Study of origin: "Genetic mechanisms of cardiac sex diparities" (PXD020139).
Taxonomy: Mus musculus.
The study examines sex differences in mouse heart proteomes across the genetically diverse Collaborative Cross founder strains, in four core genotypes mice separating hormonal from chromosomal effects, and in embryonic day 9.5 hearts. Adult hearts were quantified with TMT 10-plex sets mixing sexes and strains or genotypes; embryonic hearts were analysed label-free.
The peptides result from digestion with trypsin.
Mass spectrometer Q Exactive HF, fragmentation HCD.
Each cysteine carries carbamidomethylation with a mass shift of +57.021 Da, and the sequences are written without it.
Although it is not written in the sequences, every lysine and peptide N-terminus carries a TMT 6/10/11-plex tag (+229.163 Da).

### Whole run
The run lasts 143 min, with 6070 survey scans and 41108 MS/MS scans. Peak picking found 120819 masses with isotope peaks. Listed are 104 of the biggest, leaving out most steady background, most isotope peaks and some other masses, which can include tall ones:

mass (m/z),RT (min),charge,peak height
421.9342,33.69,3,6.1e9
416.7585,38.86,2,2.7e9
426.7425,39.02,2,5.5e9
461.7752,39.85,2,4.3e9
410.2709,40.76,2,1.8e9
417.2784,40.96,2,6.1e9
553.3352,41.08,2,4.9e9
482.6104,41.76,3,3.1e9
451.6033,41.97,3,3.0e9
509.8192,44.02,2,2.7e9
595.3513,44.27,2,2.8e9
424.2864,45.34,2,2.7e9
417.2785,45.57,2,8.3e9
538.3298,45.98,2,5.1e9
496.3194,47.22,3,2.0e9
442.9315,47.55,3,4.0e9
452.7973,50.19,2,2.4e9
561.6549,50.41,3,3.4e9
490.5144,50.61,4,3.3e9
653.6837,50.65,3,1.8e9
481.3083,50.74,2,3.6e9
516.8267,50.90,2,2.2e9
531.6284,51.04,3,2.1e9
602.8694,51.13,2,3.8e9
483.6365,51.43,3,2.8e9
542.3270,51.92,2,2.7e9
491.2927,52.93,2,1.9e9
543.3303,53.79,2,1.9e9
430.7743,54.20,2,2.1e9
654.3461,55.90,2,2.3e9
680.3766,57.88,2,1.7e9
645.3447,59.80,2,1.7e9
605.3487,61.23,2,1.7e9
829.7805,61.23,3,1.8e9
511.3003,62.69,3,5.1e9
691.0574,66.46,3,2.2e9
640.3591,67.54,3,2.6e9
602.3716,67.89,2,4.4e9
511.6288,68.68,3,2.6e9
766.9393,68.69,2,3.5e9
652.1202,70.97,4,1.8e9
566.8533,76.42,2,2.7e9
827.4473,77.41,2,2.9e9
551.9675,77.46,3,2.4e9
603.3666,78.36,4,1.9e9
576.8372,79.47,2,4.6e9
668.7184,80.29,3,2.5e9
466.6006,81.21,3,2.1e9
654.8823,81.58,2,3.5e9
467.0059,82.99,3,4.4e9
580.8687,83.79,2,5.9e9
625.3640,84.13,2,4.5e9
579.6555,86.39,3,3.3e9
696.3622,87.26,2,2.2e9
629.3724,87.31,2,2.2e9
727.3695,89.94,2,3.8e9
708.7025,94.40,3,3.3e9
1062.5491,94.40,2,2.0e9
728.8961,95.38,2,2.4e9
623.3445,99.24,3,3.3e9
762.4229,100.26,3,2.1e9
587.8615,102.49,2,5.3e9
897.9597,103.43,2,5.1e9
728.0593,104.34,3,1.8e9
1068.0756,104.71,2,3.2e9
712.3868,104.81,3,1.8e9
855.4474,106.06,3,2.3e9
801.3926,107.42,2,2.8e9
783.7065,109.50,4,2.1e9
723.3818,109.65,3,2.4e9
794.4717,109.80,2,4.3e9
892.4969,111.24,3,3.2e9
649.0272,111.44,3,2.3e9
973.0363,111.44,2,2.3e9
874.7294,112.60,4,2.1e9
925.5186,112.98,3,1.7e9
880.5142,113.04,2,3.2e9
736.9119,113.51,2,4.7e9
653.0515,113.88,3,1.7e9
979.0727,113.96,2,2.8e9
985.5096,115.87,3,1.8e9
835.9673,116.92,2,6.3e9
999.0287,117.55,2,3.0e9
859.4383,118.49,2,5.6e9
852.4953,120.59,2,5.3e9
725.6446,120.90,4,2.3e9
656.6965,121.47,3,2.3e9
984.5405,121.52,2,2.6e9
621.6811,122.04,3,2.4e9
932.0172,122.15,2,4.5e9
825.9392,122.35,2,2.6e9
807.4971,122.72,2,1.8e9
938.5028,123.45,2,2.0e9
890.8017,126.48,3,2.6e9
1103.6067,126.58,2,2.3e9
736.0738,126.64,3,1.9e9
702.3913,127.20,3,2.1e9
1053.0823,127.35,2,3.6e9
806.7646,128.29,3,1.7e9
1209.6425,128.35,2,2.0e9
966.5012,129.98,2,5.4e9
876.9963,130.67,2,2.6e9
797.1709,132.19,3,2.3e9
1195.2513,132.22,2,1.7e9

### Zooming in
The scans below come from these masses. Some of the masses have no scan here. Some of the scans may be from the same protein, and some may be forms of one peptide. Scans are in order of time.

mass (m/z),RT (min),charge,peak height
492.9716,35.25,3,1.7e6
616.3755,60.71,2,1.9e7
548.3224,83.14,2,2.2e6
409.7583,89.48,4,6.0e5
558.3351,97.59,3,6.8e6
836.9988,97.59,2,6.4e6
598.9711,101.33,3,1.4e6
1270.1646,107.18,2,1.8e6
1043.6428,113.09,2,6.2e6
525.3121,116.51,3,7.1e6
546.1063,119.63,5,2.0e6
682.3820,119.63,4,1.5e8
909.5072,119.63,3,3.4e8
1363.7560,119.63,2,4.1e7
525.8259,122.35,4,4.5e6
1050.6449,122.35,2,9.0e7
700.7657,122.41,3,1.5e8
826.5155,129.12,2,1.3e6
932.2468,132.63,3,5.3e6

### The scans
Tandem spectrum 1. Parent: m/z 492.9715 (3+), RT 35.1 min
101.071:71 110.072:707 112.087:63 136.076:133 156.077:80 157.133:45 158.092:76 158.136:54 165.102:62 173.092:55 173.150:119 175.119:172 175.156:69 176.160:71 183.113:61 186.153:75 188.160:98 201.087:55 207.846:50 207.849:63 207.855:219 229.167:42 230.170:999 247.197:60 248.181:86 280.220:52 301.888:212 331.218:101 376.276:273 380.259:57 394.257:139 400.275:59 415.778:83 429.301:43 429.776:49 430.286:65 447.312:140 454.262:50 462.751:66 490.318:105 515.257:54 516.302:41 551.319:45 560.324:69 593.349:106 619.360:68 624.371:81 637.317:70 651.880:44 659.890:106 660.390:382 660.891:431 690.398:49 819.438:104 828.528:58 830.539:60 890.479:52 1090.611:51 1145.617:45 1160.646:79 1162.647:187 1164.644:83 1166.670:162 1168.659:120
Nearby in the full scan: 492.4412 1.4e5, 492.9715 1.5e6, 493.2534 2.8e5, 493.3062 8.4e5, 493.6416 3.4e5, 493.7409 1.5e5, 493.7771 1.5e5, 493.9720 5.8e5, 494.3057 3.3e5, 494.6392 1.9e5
Marked peaks: tag ion = 230.170; y1 = 376.276; b3(2+) = 394.257; b4(2+) = 429.776; y2 = 490.318; b6(2+) = 551.319; y3 = 619.360; y4 = 690.398; y5 = 819.438; y6 = 890.479
Likeliest peptide: KAEAENK (90%)

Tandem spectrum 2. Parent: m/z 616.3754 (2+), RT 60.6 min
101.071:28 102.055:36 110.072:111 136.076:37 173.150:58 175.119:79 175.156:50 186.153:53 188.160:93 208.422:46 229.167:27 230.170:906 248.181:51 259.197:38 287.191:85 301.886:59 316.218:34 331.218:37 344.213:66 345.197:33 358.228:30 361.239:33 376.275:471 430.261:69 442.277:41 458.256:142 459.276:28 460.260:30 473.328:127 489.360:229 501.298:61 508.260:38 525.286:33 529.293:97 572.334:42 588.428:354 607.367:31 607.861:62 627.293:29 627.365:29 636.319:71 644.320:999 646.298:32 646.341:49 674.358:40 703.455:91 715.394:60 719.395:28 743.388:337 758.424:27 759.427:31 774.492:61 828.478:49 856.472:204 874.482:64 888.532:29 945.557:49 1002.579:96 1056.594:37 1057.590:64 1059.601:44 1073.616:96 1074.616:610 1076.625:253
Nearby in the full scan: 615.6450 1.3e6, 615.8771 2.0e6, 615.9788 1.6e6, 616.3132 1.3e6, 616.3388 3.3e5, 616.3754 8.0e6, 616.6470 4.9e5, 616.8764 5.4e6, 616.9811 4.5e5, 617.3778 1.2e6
Marked peaks: tag ion = 230.170; a1 = 259.197; b1 = 287.191; a2 = 316.218; b2 = 344.213; y1 = 376.275; a3 = 430.261; b3 = 458.256; y2 = 489.360; a4 = 501.298; b4 = 529.293; y3 = 588.428; precursor-18(2+) = 607.367; precursor-17(2+) = 607.861; b5-17 = 627.293; b5 = 644.320; y4 = 703.455; a6 = 715.394; b6 = 743.388; y5 = 774.492; a7 = 828.478; b7 = 856.472; y6 = 888.532; y7 = 945.557
Likeliest peptide: GGNADVLK (99%)

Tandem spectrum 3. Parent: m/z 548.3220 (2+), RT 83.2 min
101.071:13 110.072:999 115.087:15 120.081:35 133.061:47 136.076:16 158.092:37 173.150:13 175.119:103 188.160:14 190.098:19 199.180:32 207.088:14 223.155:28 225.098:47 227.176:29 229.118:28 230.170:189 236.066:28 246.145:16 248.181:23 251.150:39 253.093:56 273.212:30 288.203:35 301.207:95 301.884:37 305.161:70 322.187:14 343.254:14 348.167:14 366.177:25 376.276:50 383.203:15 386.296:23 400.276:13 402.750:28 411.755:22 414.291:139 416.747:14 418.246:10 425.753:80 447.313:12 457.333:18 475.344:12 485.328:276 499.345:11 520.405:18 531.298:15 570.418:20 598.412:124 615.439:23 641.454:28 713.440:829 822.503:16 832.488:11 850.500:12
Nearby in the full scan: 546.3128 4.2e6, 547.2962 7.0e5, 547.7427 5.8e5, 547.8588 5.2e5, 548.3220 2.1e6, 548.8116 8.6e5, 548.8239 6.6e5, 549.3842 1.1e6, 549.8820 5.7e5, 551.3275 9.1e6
Marked peaks: none made
Likeliest peptide: not identified

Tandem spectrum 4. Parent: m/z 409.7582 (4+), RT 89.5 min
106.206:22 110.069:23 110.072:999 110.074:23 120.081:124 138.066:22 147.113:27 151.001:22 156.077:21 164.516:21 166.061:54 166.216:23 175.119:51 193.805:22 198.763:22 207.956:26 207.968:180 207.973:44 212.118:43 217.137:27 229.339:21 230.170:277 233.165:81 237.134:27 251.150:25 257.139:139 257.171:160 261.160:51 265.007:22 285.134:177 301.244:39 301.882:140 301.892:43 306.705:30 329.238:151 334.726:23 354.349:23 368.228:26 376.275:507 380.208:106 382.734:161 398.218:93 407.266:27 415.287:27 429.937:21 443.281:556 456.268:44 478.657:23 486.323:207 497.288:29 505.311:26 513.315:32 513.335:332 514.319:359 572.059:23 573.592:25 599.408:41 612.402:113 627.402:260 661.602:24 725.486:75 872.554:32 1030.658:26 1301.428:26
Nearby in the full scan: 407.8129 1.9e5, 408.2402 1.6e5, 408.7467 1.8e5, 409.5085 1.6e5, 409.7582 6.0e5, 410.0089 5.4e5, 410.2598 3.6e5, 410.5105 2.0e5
Marked peaks: imm H = 110.072; imm F = 120.081; tag ion = 230.170; internal FL-28 = 233.165; internal VH = 237.134; internal IH = 251.150; internal HF-28 = 257.139; y2(2+) = 257.171; internal FL = 261.160; internal HF = 285.134; a1 = 301.244; y3(2+) = 306.705; b1 = 329.238; y1 = 376.275; b5(2+) = 382.734; internal IHF = 398.218; a2 = 415.287; b2 = 443.281; b6(2+) = 456.268; a3 = 486.323; b3-17 = 497.288; y6(2+) = 505.311; y2 = 513.335; b3 = 514.319; a4 = 599.408; y3 = 612.402; b4 = 627.402; y4 = 725.486; y5 = 872.554
Likeliest peptide: VNAIHFLVHK (99%)

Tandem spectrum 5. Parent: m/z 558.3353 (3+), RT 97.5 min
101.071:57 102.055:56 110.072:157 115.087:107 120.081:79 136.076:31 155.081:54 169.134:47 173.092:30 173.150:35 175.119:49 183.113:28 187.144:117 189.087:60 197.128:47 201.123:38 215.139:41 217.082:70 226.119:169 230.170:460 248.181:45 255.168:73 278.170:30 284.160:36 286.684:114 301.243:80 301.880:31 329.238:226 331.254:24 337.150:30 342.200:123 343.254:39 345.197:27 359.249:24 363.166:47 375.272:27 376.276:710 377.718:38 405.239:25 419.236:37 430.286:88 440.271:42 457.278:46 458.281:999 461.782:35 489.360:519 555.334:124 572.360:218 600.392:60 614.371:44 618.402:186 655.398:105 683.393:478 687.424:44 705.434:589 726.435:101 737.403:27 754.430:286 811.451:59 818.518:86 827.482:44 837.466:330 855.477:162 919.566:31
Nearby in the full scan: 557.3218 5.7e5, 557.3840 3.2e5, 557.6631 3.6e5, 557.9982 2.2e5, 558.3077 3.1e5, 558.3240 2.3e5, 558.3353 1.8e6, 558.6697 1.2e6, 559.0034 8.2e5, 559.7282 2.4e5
Marked peaks: imm Q = 101.071; imm E = 102.055; internal AT-18 = 155.081; internal AT = 173.092; internal IS-18 = 183.113; internal TI-28 = 187.144; internal SE-28 = 189.087; internal TI-18 = 197.128; internal IS = 201.123; internal TI = 215.139; internal SE = 217.082; internal PQ = 226.119; tag ion = 230.170; a1 = 301.243; b1 = 329.238; y1-17 = 359.249; y1 = 376.276; a2 = 430.286; b2-18 = 440.271; b2 = 458.281; y2 = 489.360; b3 = 555.334; y3-18 = 600.392; y3 = 618.402; a4 = 655.398; b4 = 683.393; y4-18 = 687.424; y4 = 705.434; a5 = 726.435; b5-17 = 737.403; b5 = 754.430; y5 = 818.518; a6 = 827.482; b6-18 = 837.466; b6 = 855.477; y6 = 919.566
Likeliest peptide: VEPQATISEIK (99%)

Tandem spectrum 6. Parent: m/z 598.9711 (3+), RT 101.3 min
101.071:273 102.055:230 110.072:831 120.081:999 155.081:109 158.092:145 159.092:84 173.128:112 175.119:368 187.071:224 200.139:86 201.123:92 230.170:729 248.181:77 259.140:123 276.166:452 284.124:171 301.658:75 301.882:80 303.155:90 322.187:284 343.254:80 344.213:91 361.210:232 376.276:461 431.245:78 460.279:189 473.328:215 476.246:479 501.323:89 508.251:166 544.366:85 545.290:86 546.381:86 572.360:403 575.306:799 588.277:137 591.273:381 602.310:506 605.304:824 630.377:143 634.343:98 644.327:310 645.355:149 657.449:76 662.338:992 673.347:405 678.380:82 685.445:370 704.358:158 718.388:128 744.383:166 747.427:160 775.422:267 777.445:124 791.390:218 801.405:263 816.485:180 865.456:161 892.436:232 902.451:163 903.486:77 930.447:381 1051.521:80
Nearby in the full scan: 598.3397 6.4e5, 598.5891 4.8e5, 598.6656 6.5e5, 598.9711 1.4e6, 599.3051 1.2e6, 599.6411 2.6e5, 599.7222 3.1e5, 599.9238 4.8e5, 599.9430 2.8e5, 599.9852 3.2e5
Marked peaks: imm E = 102.055; imm F = 120.081; y1-17 = 158.092; y1 = 175.119; tag ion = 230.170; internal PGE = 284.124; y5(2+) = 303.155; y2 = 322.187; b1 = 344.213; b2 = 431.245; y4 = 508.251; b3 = 545.290; y5-17 = 588.277; b4 = 602.310; y5 = 605.304; a5 = 645.355; b5 = 673.347; y6 = 718.388; b6 = 744.383; b7 = 801.405; y7 = 865.456; a8 = 902.451; b8 = 930.447; y9 = 1051.521
Likeliest peptide: NSNGAAGEFLPGEFR (99%)

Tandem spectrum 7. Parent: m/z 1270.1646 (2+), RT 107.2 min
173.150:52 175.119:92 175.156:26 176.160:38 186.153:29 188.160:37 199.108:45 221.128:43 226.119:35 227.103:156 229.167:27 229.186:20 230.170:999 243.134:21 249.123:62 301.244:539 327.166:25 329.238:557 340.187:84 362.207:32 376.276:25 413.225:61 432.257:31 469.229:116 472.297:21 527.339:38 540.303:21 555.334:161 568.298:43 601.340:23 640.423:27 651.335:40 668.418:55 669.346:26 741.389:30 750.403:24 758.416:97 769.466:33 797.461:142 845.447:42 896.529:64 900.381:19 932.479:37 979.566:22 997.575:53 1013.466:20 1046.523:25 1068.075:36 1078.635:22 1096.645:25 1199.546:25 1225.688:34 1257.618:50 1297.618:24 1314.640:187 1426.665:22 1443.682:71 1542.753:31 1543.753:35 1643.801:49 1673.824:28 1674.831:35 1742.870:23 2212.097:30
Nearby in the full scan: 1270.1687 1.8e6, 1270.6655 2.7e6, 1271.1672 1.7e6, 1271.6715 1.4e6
Marked peaks: y1 = 175.119; internal PE-28 = 199.108; internal PQ = 226.119; internal PE = 227.103; tag ion = 230.170; internal EI = 243.134; a1 = 301.244; internal PQT = 327.166; b1 = 329.238; internal PEI = 340.187; y4 = 432.257; internal PEIE = 469.229; a3 = 527.339; b3 = 555.334; internal PEIEV = 568.298; a4 = 640.423; b4 = 668.418; internal PEIEVT = 669.346; y7-17 = 741.389; y7 = 758.416; a5 = 769.466; b5 = 797.461; y8 = 845.447; b6 = 896.529; y9 = 932.479; b7-18 = 979.566; b7 = 997.575; y10 = 1046.523; b8-18 = 1078.635; b8 = 1096.645; b9 = 1225.688; y12 = 1257.618; y13-17 = 1297.618; y13 = 1314.640; y14-17 = 1426.665; y14 = 1443.682; y15 = 1542.753; y15+i = 1543.753; y16 = 1643.801; y17 = 1742.870
Likeliest peptide: VPEIEVTVEGPNNSSPQTSAVR (99%)

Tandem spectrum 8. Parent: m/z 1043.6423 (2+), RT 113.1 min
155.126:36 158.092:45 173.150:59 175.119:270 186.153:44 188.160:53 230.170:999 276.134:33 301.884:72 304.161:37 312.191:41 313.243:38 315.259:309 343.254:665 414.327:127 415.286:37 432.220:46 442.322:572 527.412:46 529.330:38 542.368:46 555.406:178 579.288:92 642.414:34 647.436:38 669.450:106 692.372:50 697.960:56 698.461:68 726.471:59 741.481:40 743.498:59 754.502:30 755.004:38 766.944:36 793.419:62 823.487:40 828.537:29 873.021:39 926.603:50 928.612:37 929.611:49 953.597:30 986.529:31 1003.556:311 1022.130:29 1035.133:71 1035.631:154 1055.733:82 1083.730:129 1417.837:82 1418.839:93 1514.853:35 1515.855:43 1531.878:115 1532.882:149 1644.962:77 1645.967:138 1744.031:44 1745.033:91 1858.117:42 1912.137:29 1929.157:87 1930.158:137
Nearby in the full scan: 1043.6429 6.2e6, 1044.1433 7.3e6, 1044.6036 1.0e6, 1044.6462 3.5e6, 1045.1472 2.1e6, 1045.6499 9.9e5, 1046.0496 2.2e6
Marked peaks: y1-17 = 158.092; y1 = 175.119; tag ion = 230.170; internal FQ = 276.134; y2 = 304.161; internal PIT = 312.191; a1 = 315.259; b1 = 343.254; a2 = 414.327; internal GK = 415.286; y3 = 432.220; b2 = 442.322; a3 = 527.412; internal NGK = 529.330; b3 = 555.406; y4 = 579.288; internal INGK = 642.414; b8(2+) = 647.436; b4 = 669.450; y5 = 692.372; b9(2+) = 697.960; b9(2+)+i = 698.461; b5 = 726.471; b10(2+) = 754.502; b10(2+)+i = 755.004; y6 = 793.419; y8-17 = 986.529; y8 = 1003.556; precursor-17(2+) = 1035.133; precursor-17(2+)+i = 1035.631; a6 = 1055.733; b6 = 1083.730; y10 = 1417.837; y10+i = 1418.839; y11-17 = 1514.853; y11-17+i = 1515.855; y11 = 1531.878; y11+i = 1532.882; y12 = 1644.962; y12+i = 1645.967; y13 = 1744.031; y13+i = 1745.033
Likeliest peptide: LVINGKPITIFQER (99%)

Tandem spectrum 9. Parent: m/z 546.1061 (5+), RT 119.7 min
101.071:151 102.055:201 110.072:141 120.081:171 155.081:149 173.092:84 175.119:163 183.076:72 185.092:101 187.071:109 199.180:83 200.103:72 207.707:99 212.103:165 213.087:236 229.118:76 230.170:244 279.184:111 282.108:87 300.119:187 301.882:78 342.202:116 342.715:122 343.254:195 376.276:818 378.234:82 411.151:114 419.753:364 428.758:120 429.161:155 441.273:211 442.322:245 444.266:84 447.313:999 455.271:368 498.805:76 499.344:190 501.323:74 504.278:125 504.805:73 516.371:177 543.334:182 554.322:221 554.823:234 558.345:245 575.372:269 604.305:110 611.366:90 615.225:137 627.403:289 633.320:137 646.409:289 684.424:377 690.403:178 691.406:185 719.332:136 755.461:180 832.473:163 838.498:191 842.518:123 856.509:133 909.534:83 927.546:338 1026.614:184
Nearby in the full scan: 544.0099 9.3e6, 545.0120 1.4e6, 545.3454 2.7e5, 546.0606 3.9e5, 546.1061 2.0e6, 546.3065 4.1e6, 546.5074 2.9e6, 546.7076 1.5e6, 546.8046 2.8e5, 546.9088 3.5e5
Marked peaks: imm Q = 101.071; imm E = 102.055; internal AT-18 = 155.081; internal AT = 173.092; internal PD-28 = 185.092; internal EG = 187.071; internal AQ = 200.103; internal PD = 213.087; internal LD = 229.118; tag ion = 230.170; internal PDS-18 = 282.108; internal PDS = 300.119; internal LLD = 342.202; b1 = 343.254; y1 = 376.276; internal PDSE = 429.161; internal VLLD = 441.273; b2 = 442.322; y2 = 447.313; b3 = 499.344; y3-17 = 558.345; y3 = 575.372; internal PDSEGE = 615.225; b4 = 627.403; y4 = 646.409; b5 = 684.424; b6 = 755.461; y6 = 832.473; b7-18 = 838.498; b7 = 856.509; b8-18 = 909.534; b8 = 927.546; b9 = 1026.614
Likeliest peptide: LVGQGATAVLLDVPDSEGEAQAK (99%)
Likely also present: TVAVLEHQLVEVEETVR (4+), giving y1 = 175.119; b3 = 501.323; y4 = 504.278; y5 = 633.320; b6 = 842.518

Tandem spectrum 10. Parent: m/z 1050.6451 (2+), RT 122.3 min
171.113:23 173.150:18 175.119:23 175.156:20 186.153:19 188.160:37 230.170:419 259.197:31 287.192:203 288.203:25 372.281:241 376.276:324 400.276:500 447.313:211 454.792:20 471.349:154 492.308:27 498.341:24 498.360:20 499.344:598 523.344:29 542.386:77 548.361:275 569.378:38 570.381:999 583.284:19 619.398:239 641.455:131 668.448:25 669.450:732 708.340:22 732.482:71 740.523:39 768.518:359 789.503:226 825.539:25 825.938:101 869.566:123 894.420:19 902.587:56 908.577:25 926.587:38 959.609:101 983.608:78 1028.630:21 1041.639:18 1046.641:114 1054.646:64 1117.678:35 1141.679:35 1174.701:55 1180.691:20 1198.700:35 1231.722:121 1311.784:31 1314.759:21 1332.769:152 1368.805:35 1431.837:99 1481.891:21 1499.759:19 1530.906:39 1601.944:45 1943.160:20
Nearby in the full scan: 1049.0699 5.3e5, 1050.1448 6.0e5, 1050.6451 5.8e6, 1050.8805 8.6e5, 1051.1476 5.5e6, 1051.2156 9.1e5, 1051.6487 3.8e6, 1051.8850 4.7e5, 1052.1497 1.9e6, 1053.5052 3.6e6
Marked peaks: internal VA = 171.113; tag ion = 230.170; a1 = 259.197; b1 = 287.192; a2 = 372.281; y1 = 376.276; b2 = 400.276; y2 = 447.313; a3 = 471.349; b3 = 499.344; a4 = 542.386; y3 = 548.361; b4 = 570.381; y4 = 619.398; a5 = 641.455; b5 = 669.450; y5 = 732.482; a6 = 740.523; b6 = 768.518; y6 = 789.503; b7 = 869.566; y7 = 902.587; b8-18 = 908.577; b8 = 926.587; y8 = 959.609; b9 = 983.608; y9-18 = 1028.630; precursor-18(2+) = 1041.639; y9 = 1046.641; b10 = 1054.646; y10 = 1117.678; b11 = 1141.679; y11 = 1174.701; b12-18 = 1180.691; b12 = 1198.700; y12 = 1231.722; b13 = 1311.784; y13-18 = 1314.759; y13 = 1332.769; b14 = 1368.805; y14 = 1431.837; b15 = 1481.891; y15 = 1530.906; y16 = 1601.944
Likeliest peptide: GLVAVVTGGASGLGLATAK (99%)

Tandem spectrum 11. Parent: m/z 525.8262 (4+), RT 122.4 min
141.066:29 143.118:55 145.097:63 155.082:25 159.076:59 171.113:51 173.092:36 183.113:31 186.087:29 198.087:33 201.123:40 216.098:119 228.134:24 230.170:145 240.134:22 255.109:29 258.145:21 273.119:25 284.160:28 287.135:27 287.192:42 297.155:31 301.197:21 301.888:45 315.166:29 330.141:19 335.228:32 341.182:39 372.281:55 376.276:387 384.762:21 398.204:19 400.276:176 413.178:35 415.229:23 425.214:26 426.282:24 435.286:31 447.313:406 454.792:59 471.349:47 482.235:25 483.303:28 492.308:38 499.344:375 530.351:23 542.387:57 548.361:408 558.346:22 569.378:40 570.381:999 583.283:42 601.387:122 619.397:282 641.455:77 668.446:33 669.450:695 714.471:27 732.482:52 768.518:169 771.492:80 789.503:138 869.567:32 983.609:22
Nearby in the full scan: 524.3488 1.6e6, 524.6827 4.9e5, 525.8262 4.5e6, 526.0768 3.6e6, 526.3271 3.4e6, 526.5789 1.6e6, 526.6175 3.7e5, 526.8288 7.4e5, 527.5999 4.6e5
The same neutral mass as scan 10, at another charge and at about the same time. Shared peaks include that scan's b7, b9, y1, y2, y3, y4, y5 and y6.
Marked peaks: internal TG-18 = 141.066; internal VA-28 = 143.118; internal AT-28 = 145.097; internal AT-18 = 155.082; internal TG = 159.076; internal VA = 171.113; internal AT = 173.092; internal VT-18 = 183.113; internal GGA = 186.087; internal TGG-18 = 198.087; internal VT = 201.123; internal TGG = 216.098; internal GLG = 228.134; tag ion = 230.170; internal VTG-18 = 240.134; internal VTG = 258.145; internal GGAS = 273.119; internal TGGA = 287.135; b1 = 287.192; y4-18(2+) = 301.197; internal VTGG = 315.166; a2 = 372.281; y1 = 376.276; b2 = 400.276; y2 = 447.313; a3 = 471.349; b3 = 499.344; y3-18 = 530.351; a4 = 542.387; y3 = 548.361; b4 = 570.381; y4-18 = 601.387; y4 = 619.397; a5 = 641.455; b5 = 669.450; y5-18 = 714.471; y5 = 732.482; b6 = 768.518; y6-18 = 771.492; y6 = 789.503; b7 = 869.567; b9 = 983.609
Likeliest peptide: GLVAVVTGGASGLGLATAK (99%)

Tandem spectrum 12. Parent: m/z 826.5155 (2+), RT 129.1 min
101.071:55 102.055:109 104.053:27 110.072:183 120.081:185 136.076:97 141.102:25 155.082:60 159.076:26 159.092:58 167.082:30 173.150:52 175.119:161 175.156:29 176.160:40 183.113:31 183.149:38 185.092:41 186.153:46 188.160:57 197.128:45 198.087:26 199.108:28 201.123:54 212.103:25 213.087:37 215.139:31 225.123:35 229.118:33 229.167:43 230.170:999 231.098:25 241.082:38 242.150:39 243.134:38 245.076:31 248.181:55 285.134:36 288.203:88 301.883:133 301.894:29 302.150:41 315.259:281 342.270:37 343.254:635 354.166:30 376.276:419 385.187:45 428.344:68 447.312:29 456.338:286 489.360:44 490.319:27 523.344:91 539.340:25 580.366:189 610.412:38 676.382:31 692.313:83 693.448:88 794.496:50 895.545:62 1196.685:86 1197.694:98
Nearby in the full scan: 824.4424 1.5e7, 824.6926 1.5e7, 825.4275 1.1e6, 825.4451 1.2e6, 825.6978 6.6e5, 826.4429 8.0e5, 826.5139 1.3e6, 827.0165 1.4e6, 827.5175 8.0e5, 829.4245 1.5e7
Marked peaks: imm F = 120.081; internal PG = 155.082; internal TL-18 = 197.128; internal TL = 215.139; tag ion = 230.170; internal PGF = 302.150; a1 = 315.259; b1 = 343.254; y1 = 376.276; a2 = 428.344; b2 = 456.338; y2 = 523.344; y3 = 580.366; b4 = 610.412; y4 = 693.448; y5 = 794.496; y6 = 895.545; y9 = 1196.685; y9+i = 1197.694
Likeliest peptide: LLPGFTTLGFK (99%)

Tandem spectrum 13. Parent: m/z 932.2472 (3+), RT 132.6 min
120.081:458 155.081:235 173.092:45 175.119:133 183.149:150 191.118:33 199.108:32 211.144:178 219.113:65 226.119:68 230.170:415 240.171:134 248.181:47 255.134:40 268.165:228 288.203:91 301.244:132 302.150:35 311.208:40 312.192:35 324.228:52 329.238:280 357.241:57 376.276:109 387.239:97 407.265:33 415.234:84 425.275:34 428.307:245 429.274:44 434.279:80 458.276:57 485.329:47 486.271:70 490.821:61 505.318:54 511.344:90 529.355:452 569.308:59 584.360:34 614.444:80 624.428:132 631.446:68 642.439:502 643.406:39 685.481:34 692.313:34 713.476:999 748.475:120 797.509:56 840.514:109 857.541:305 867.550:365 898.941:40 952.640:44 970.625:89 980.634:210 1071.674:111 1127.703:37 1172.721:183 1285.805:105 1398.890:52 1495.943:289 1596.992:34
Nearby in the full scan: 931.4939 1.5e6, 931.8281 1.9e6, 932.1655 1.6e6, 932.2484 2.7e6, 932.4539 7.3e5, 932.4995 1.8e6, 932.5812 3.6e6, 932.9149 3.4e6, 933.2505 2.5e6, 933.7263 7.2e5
Marked peaks: imm F = 120.081; internal PG = 155.081; internal AT = 173.092; y1 = 175.119; internal PL-28 = 183.149; internal FA-28 = 191.118; internal TP = 199.108; internal PL = 211.144; internal FA = 219.113; internal APG = 226.119; tag ion = 230.170; internal PGL = 268.165; a1 = 301.244; internal TPL = 312.192; internal PLL = 324.228; b1 = 329.238; internal PGLF = 415.234; internal TPLL = 425.275; b2 = 428.307; y5(2+) = 429.274; internal PGLFA = 486.271; b3-18 = 511.344; b3 = 529.355; internal PEK = 584.360; a4 = 614.444; b4-18 = 624.428; y3 = 631.446; b4 = 642.439; y9(2+) = 643.406; a5 = 685.481; b5 = 713.476; y11(2+) = 748.475; y5-17 = 840.514; y5 = 857.541; b7 = 867.550; a8 = 952.640; y6 = 970.625; b8 = 980.634; y7 = 1071.674; b9 = 1127.703; y8 = 1172.721; y9 = 1285.805; y10 = 1398.890; y11 = 1495.943; y12 = 1596.992
Likeliest peptide: VVTIAPGLFATPLLTTLPEKVR (99%)

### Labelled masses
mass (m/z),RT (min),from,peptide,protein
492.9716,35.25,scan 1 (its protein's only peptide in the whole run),KAEAENK,Dhx30 (rests on one peptide)
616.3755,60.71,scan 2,GGNADVLK,Ankrd1
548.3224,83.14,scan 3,not assigned,-
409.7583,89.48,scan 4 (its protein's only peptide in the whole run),VNAIHFLVHK,Arhgap10 (rests on one peptide)
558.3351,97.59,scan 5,VEPQATISEIK,Tecr
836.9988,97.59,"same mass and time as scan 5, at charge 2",VEPQATISEIK,Tecr
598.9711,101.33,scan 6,NSNGAAGEFLPGEFR,Ankrd1
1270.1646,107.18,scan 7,VPEIEVTVEGPNNSSPQTSAVR,Gtf2i
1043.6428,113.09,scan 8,LVINGKPITIFQER,Gapdh
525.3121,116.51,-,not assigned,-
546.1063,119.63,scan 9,LVGQGATAVLLDVPDSEGEAQAK,Hsd17b10
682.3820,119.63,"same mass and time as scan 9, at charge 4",LVGQGATAVLLDVPDSEGEAQAK,Hsd17b10
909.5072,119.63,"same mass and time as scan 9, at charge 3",LVGQGATAVLLDVPDSEGEAQAK,Hsd17b10
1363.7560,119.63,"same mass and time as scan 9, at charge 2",LVGQGATAVLLDVPDSEGEAQAK,Hsd17b10
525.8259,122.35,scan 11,GLVAVVTGGASGLGLATAK,Hsd17b10
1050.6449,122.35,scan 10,GLVAVVTGGASGLGLATAK,Hsd17b10
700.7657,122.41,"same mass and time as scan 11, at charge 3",GLVAVVTGGASGLGLATAK,Hsd17b10
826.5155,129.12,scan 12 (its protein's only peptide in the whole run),LLPGFTTLGFK,Brd9 (rests on one peptide)
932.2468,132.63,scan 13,VVTIAPGLFATPLLTTLPEKVR,Hsd17b10

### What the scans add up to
- Scans 2 and 6: 2 peptides of Ankyrin repeat domain-containing protein 1 (Ankrd1, Q9CR42). These scans cover residues 15-29 and 196-203 of its 319 residues.
- Scans 9, 10, 11 and 13: 3 peptides of 3-hydroxyacyl-CoA dehydrogenase type-2 (Hsd17b10, A2AFQ2). These scans cover residues 10-28, 30-52 and 203-224 of its 271 residues.